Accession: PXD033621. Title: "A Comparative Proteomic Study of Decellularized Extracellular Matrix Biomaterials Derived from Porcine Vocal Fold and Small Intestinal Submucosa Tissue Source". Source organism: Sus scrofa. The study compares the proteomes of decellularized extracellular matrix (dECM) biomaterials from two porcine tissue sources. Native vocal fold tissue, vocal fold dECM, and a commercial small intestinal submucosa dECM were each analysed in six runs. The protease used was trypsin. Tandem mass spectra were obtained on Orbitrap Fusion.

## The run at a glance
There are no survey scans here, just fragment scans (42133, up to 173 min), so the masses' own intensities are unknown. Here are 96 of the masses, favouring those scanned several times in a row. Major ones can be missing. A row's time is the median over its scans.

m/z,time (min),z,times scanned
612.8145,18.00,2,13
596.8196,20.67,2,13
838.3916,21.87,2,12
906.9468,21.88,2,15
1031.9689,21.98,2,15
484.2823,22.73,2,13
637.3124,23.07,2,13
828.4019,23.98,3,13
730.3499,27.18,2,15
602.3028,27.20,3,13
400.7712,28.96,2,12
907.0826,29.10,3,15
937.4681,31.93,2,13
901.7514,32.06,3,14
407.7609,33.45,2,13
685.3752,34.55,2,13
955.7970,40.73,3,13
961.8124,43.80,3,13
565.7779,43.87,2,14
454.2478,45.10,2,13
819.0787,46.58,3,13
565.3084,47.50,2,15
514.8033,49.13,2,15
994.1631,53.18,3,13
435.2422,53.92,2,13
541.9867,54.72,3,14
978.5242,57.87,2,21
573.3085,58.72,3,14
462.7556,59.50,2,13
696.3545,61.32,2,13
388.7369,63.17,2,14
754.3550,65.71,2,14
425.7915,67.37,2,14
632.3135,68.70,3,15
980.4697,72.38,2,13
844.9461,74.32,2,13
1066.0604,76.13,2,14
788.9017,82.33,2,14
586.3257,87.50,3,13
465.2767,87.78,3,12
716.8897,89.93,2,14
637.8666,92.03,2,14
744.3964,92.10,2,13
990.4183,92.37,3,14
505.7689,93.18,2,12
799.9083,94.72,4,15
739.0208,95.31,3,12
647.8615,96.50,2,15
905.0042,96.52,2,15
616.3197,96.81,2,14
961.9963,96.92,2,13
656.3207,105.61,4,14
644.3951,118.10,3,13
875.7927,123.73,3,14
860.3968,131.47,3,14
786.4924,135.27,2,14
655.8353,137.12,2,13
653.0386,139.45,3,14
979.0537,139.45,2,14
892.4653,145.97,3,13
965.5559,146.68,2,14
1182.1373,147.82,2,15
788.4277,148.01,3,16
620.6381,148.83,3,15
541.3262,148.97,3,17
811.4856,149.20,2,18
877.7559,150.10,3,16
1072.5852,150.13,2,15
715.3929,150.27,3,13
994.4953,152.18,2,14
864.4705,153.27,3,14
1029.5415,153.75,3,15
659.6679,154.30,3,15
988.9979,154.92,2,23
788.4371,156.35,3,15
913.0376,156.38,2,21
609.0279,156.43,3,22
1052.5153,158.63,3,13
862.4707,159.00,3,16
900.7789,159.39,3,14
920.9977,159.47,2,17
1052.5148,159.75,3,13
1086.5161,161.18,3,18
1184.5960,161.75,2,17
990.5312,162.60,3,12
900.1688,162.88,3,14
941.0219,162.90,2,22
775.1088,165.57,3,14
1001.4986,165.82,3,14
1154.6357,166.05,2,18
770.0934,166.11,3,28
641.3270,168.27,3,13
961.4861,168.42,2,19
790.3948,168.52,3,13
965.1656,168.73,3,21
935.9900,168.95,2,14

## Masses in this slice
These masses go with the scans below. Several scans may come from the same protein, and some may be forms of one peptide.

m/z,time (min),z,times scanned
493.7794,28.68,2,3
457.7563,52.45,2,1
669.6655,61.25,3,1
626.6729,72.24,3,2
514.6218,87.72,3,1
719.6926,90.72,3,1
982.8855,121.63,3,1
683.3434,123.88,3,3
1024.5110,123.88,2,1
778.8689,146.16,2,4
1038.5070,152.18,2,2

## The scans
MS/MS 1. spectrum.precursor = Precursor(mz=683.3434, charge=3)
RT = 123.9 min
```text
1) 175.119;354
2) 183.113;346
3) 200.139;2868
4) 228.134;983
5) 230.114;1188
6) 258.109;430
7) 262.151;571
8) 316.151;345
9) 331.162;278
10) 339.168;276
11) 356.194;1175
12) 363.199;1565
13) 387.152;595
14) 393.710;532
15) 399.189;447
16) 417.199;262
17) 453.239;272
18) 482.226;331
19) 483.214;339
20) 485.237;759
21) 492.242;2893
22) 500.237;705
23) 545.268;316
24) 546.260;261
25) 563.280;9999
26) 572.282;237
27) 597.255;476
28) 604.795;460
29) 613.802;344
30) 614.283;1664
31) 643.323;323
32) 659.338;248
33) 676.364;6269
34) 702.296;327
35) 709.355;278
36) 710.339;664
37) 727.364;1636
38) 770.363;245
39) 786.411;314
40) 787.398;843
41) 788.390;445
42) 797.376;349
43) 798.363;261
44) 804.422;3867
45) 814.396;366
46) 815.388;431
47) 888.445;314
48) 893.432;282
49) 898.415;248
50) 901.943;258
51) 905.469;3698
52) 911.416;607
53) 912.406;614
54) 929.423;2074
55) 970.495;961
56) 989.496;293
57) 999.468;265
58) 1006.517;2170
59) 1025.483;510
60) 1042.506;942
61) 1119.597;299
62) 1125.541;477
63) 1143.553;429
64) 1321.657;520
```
Call: NLQEEISDLTTQIAETSR (99%)
Protein: Myosin heavy chain 13 (A0A8D2C2N1)
Peaks accounted for: y5 (563.28), y6 (676.36), y7 (804.42), y8 (905.47), y4 (492.24), a2 (200.14), y9 (1006.52), b8 (929.42), b5 (614.28), b6 (727.36), y3 (363.20), int. TQ (230.11), b3 (356.19), b2 (228.13), b9 (1042.51), y7-17 (787.40), b4 (485.24), int. LQEE (500.24), b6-17 (710.34), b8-18 (911.42), int. QEE (387.15), y2 (262.15), y7-18^2+ (393.71), y12 (1321.66), b9-17 (1025.48), b10-18 (1125.54), b5-17 (597.26), int. QE (258.11), b10 (1143.55), b7 (814.40), y1 (175.12), b7-17 (797.38), int. ISD (316.15), y5-18 (545.27), y7-18 (786.41), y8-17 (888.45), y10 (1119.60), y9-17 (989.50), int. TTQ (331.16), b6-18 (709.36), b3-17 (339.17), y8^2+ (453.24), int. SDLT (417.20), y16-18^2+ (901.94), y6-17 (659.34)

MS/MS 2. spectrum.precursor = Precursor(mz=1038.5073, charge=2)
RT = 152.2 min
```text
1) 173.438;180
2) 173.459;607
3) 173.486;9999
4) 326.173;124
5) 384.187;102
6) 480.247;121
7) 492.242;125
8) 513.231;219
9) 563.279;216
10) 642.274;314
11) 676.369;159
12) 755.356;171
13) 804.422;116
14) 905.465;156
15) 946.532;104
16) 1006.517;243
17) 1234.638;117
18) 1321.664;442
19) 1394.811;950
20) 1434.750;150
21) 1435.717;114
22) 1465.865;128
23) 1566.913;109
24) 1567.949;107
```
Compared with scan 1, this peptide measures about 27.99 Da heavier. Recurring here: scan 1's y4, y5, y6, y7, y8, y9 and y12. Shifted by that mass: that scan's b3 to 384.19, b4 to 513.23, b5 to 642.27, b6 to 755.36.
Call: [+27.9949]-NLQEEISDLTTQIAETSR (85%)
Protein: Myosin heavy chain 13 (A0A8D2C2N1)
Peaks accounted for: y12 (1321.66), b5 (642.27), y9 (1006.52), b4 (513.23), y5 (563.28), b6 (755.36), y6 (676.37), y8 (905.47), y13 (1434.75), y4 (492.24), y11 (1234.64), y7 (804.42), b3 (384.19)

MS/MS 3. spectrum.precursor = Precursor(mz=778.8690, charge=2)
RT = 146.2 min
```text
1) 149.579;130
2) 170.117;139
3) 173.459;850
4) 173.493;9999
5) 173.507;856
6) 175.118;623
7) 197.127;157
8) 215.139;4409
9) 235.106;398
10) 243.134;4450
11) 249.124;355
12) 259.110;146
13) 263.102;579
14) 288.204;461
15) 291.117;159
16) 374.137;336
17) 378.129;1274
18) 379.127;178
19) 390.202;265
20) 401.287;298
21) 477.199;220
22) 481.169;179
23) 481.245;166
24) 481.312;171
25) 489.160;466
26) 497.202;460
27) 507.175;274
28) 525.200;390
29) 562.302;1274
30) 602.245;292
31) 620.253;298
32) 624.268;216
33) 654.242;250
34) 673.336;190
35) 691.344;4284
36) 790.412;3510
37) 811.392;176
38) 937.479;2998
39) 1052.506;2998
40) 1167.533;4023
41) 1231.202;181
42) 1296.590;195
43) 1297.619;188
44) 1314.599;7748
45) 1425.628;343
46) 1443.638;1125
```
Call: IEFDDFVEC[+58.0055]LLR (99%)
Protein: NADH dehydrogenase [ubiquinone] iron-sulfur protein 5 (NDUFS5, A0A4X1VX77)
Peaks accounted for: y10 (1314.60), b2 (243.13), a2 (215.14), y5 (691.34), y9 (1167.53), y6 (790.41), y7 (937.48), y8 (1052.51), int. FDD (378.13), y4 (562.30), y11 (1443.64), y1 (175.12), int. FD (263.10), y2 (288.20), int. FD-28 (235.11), int. FDDF (525.20), y11-18 (1425.63), b5 (620.25), y3 (401.29), b5-18 (602.25), int. EFDD (507.18), b3 (390.20), int. DDFV (477.20), y10-18 (1296.59), y5-18 (673.34)

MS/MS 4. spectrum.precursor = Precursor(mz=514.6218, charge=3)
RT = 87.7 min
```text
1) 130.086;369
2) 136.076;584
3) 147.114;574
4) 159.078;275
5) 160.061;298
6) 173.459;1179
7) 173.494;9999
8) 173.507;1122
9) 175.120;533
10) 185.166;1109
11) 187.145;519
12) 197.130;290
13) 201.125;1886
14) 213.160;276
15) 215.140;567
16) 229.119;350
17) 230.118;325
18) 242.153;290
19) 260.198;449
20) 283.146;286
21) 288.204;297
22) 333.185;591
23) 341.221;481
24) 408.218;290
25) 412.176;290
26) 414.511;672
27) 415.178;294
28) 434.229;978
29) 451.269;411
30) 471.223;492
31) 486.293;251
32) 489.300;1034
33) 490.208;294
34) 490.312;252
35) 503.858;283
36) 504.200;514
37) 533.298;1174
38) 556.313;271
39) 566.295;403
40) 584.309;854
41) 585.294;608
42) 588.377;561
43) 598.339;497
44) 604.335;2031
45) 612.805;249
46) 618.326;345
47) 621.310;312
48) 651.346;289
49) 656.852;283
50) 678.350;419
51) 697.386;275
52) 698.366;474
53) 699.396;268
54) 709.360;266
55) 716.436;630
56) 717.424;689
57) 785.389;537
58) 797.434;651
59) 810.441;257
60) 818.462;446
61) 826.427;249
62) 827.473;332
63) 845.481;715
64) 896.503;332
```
Call: SPSAQLLEQVTQLK (99%)
Protein: Dynactin subunit 1 (A0A480VTU5)
Peaks accounted for: y4 (489.30), b6 (584.31), y7 (845.48), y6 (716.44), y1 (147.11), y5 (588.38), b5 (471.22), y2 (260.20), b6-18 (566.30), y1-17 (130.09), y7-18 (827.47), b7 (697.39), a6 (556.31), b8 (826.43)
Likely also present: VIQYFATIAVTGEK, 3+, precursor 513.95. Ions: b2 (213.16), b3 (341.22), y4 (434.23), y5 (533.30), y6 (604.34), y7 (717.42), y8 (818.46)

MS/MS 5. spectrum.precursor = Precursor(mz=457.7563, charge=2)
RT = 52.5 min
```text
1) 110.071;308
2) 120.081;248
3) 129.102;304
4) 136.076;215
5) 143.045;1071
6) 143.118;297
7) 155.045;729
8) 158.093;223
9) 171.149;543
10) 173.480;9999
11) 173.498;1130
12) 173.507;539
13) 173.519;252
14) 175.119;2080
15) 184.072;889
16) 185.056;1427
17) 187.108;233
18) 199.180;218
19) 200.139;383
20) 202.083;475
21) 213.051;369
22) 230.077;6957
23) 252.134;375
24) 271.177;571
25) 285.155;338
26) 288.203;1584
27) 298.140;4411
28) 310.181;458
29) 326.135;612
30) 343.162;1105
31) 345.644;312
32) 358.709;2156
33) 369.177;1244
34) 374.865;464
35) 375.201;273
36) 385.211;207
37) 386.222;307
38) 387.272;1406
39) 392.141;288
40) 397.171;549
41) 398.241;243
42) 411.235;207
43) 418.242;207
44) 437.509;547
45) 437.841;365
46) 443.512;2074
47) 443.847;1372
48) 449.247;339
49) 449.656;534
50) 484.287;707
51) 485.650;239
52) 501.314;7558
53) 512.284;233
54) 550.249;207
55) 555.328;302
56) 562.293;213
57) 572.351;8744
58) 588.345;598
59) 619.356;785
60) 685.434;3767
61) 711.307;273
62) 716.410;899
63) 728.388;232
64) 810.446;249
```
Call: SSAPAGGVLR (98%)
Protein: Golgin A7 family member B (GOLGA7B, A0A4X1U4R9)
Peaks accounted for: y6 (572.35), y5 (501.31), y1 (175.12), y2 (288.20), y3 (387.27), b4 (343.16), y5-17 (484.29), y2-17 (271.18), parent-17^2+ (449.25), int. AGGV (285.16), y6-17 (555.33), y9-17 (810.45), y1-17 (158.09)

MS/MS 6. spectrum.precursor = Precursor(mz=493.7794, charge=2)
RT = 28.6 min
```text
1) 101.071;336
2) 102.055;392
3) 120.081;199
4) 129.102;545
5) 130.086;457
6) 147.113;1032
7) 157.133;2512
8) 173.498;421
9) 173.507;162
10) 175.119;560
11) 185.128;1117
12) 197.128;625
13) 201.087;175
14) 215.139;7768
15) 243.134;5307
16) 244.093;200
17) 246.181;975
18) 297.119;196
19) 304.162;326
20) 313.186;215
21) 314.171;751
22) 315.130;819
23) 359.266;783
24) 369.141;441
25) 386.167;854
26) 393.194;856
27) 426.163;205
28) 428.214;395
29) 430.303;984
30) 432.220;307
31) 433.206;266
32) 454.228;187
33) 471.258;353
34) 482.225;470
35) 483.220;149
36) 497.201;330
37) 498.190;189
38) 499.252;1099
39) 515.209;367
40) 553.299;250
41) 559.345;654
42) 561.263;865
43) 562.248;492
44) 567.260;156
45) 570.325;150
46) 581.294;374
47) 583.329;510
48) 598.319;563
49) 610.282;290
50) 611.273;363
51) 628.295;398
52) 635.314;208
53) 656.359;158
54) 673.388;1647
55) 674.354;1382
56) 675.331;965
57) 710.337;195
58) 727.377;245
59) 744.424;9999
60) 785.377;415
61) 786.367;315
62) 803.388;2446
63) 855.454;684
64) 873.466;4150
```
Call: IEANEALVK (99%)
Protein: ATP synthase F(1) complex subunit delta, mitochondrial (A0A8D1ULM4)
Peaks accounted for: y7 (744.42), a2 (215.14), b2 (243.13), y8 (873.47), int. AL-28 (157.13), y6 (673.39), int. AL (185.13), y1 (147.11), y4 (430.30), y2 (246.18), int. ANEA (386.17), int. EAN (315.13), y3 (359.27), b3 (314.17), y8-18 (855.45), y5 (559.35), y1-18 (129.10), y1-17 (130.09), b6 (628.30), b4 (428.21), imm. E (102.06), b6-17 (611.27), b6-18 (610.28), int. NE (244.09), int. EAN-18 (297.12), int. EA (201.09), y6-17 (656.36)

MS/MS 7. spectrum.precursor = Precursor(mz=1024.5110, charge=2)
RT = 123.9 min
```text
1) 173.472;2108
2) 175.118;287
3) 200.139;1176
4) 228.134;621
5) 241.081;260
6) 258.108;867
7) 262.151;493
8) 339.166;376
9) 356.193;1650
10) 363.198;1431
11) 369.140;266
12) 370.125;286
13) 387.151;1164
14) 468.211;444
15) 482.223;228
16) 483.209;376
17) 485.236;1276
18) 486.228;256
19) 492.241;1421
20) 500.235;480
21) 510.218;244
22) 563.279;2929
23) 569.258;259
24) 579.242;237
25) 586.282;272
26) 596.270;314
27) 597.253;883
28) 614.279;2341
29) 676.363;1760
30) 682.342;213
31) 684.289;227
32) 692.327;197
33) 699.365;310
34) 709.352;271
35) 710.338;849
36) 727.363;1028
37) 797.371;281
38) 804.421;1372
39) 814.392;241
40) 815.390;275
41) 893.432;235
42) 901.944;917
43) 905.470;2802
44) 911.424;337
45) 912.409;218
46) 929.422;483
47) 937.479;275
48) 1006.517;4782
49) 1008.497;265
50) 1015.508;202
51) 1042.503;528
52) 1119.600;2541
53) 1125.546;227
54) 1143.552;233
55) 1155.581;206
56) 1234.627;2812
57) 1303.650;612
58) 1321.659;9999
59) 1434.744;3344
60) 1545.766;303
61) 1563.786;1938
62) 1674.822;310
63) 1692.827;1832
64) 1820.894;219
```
The same neutral mass as scan 1, at another charge and at about the same time. The peaks in common include scan 1's y4, y5, y6, y7, y8, y9, y10 and y12.
Call: NLQEEISDLTTQIAETSR (99%)
Protein: Myosin heavy chain 13 (A0A8D2C2N1)
Peaks accounted for: y12 (1321.66), y9 (1006.52), y13 (1434.74), y5 (563.28), y11 (1234.63), y8 (905.47), y10 (1119.60), b5 (614.28), y14 (1563.79), y15 (1692.83), y6 (676.36), b3 (356.19), y3 (363.20), y4 (492.24), y7 (804.42), b4 (485.24), a2 (200.14), int. QEE (387.15), b6 (727.36), y16-18^2+ (901.94), b5-17 (597.25), int. QE (258.11), b6-17 (710.34), b2 (228.13), y12-18 (1303.65), b9 (1042.50), y2 (262.15), b8 (929.42), int. LQEE (500.24), b4-17 (468.21), b3-17 (339.17), b5-18 (596.27), y15-18 (1674.82), a6 (699.37), y14-18 (1545.77), y1 (175.12), b7-17 (797.37), a5 (586.28), b6-18 (709.35), int. QEE-18 (369.14), b7 (814.39), b10 (1143.55), b10-18 (1125.55), y16 (1820.89), parent-18^2+ (1015.51)

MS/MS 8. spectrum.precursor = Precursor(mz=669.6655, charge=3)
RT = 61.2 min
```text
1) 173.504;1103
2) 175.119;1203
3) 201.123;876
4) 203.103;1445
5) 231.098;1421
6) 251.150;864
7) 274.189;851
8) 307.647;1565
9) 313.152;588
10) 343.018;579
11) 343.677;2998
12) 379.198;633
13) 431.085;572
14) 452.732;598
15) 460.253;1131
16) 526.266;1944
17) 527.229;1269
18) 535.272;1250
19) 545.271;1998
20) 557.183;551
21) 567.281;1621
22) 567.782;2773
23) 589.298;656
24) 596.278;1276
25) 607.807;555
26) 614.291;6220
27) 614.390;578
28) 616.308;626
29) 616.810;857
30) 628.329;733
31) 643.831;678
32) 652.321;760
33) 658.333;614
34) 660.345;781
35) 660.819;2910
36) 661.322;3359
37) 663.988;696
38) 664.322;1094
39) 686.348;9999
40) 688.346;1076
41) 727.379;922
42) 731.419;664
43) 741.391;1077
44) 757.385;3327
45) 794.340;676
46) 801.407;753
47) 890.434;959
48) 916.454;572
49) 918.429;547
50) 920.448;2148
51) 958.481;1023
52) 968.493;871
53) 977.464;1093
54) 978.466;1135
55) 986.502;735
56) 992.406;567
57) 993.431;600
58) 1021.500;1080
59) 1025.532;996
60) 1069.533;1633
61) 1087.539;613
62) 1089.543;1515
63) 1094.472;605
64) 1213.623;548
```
Call: LHEFTISGTTYAPEGEVR (99%)
Protein: Sarcoplasmic/endoplasmic reticulum calcium ATPase 3 (ATP2A3, O77696)
Peaks accounted for: y6 (686.35), b12^2+ (661.32), y7 (757.39), y6^2+ (343.68), y8 (920.45), b10-18 (1069.53), int. TT (203.10), b10-18^2+ (535.27), y1 (175.12), y4 (460.25), parent-17^3+ M+1 (664.32), y9 (1021.50), b6 (741.39), int. IS (201.12), b9-18 (968.49), b2 (251.15), b11-18^2+ (616.81), y2 (274.19), b12-18^2+ (652.32), b9 (986.50), parent-17^3+ (663.99), y5 (589.30), y7^2+ (379.20), b10 (1087.54)

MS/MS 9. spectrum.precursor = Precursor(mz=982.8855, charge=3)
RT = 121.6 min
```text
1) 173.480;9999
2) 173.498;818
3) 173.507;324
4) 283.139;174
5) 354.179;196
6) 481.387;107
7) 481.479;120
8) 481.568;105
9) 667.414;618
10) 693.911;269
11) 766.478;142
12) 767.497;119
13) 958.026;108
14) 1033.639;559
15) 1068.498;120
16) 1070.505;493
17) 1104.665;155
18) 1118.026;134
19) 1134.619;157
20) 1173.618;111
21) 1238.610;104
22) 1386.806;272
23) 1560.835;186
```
Call: GPPPSGIATLVSGIAGGGAPGQAPGIVPGPGLVK (60%)
Protein: Dynactin subunit 1 (A0A480VTU5), if the peptide is right
Peaks accounted for: y7 (667.41), y11 (1033.64), y15 (1386.81), y15^2+ (693.91), b19 (1560.84), b13 (1134.62), y12 (1104.67), y8 (766.48)

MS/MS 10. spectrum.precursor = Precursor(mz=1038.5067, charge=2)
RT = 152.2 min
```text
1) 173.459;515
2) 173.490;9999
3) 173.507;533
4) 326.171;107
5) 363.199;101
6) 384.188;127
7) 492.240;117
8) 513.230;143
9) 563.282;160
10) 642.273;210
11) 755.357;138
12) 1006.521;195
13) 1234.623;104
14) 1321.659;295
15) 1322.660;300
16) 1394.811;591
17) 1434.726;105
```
Call: [+27.9949]-NLQEEISDLTTQIAETSR (40%)
Protein: Myosin heavy chain 13 (A0A8D2C2N1), if the peptide is right
Peaks accounted for: y12 M+1 (1322.66), y12 (1321.66), b5 (642.27), y9 (1006.52), y5 (563.28), b4 (513.23), b6 (755.36), b3 (384.19), y4 (492.24), y11 (1234.62), y3 (363.20)

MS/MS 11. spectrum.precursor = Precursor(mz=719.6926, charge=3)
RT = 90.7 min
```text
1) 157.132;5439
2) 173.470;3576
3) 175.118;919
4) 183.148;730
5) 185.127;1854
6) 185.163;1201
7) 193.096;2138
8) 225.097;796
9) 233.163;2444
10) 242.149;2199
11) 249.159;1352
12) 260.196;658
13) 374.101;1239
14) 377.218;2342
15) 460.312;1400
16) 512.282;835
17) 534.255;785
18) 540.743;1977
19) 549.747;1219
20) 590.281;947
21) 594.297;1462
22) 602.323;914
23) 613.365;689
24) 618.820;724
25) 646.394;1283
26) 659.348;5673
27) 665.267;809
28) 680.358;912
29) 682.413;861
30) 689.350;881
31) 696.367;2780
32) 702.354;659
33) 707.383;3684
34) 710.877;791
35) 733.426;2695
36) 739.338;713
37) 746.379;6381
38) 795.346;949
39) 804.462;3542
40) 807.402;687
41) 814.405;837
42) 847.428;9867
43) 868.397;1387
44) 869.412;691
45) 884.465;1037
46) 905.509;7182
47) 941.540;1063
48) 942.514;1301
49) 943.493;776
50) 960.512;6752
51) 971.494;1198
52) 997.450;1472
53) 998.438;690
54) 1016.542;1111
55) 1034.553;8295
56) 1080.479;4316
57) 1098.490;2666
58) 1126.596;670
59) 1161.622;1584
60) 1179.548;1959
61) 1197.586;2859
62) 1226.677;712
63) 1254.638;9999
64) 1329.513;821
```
Call: SHIQQIC[+58.0055]ETVLTSGENLAR (99%)
Protein: Glutathione S-transferase LANCL1 (LANCL1, A0A8D0MU85)
Peaks accounted for: y8 (847.43), y9 (960.51), y7 (746.38), y6 (659.35), b9-18 (1080.48), b6 (707.38), b9 (1098.49), b9-18^2+ (540.74), b10-18 (1179.55), b8 (997.45), b5 (594.30), b7 (868.40), b9^2+ (549.75), b10-18^2+ (590.28), y1 (175.12), y5 (602.32), b2 (225.10), y9-17 (943.49)
Likely also present: ALGYETASWSLIK, 2+, precursor 719.88. Ions: b2 (185.13), b3 (242.15), y2 (260.20), y4 (460.31), b5 (534.26), y5 (646.39), y6 (733.43), y7 (804.46), y8 (905.51), y9 (1034.55), y11 (1254.64)

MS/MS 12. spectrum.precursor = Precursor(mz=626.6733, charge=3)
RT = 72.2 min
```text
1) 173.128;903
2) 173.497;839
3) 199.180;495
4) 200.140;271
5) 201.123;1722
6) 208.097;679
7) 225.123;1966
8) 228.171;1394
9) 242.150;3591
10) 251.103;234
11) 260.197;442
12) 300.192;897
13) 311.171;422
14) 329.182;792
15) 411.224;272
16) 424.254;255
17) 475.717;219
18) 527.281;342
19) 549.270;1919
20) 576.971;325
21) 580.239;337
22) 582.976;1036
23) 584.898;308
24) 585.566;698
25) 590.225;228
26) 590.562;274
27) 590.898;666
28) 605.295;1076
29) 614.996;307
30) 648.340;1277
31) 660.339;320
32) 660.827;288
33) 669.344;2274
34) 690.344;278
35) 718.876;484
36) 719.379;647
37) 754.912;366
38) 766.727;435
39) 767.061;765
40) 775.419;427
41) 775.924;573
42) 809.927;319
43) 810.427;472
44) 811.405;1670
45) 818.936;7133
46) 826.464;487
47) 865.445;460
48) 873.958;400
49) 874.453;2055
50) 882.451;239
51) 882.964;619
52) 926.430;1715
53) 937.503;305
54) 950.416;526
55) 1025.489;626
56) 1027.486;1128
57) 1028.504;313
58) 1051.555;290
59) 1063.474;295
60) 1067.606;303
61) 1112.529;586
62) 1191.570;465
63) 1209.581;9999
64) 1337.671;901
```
Call: LQSLVKPSVDYVC[+58.0055]QLK (99%)
Protein: Glutathione S-transferase LANCL1 (LANCL1, A0A8D0MU85)
Peaks accounted for: y10 (1209.58), y14^2+ (818.94), b2 (242.15), y11^2+ (669.34), y15-17^2+ (874.45), b2-17 (225.12), y4 (549.27), int. SL (201.12), y7 (926.43), y6 (811.41), int. VK (228.17), y5 (648.34), y10^2+ (605.30), int. SL-28 (173.13), y11 (1337.67), int. SLV (300.19), b3 (329.18), y12^2+ M+1 (719.38), y8 (1025.49), y15^2+ (882.96), y9 (1112.53), y13^2+ M+1 (775.92), y12^2+ (718.88), y14-17^2+ (810.43), y10-18 (1191.57), y2 (260.20), y13^2+ (775.42), b3-18 (311.17), y15-18^2+ (873.96), y11-18^2+ (660.34), b10 (1067.61), y11-17^2+ (660.83), b4-18 (424.25)

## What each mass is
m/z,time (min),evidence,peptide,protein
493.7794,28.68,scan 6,IEANEALVK,"ATP synthase F(1) complex subunit delta, mitochondrial (A0A8D1ULM4)"
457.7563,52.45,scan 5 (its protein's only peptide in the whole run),SSAPAGGVLR,GOLGA7B (rests on one peptide)
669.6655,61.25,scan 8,LHEFTISGTTYAPEGEVR,ATP2A3
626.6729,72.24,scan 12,LQSLVKPSVDYVC[+58.0055]QLK,LANCL1
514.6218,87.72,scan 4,SPSAQLLEQVTQLK,Dynactin subunit 1 (A0A480VTU5)
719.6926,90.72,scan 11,SHIQQIC[+58.0055]ETVLTSGENLAR,LANCL1
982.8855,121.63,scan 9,GPPPSGIATLVSGIAGGGAPGQAPGIVPGPGLVK (uncertain),"Dynactin subunit 1 (A0A480VTU5), if the peptide is right"
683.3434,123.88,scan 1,NLQEEISDLTTQIAETSR,Myosin heavy chain 13 (A0A8D2C2N1)
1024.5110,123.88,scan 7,NLQEEISDLTTQIAETSR,Myosin heavy chain 13 (A0A8D2C2N1)
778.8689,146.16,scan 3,IEFDDFVEC[+58.0055]LLR,NDUFS5
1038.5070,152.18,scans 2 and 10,[+27.9949]-NLQEEISDLTTQIAETSR,Myosin heavy chain 13 (A0A8D2C2N1)

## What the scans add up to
- Scans 11 and 12: 2 peptides of Glutathione S-transferase LANCL1 (LANCL1, A0A8D0MU85). These scans cover residues 194-212 and 257-272 of its 416 residues.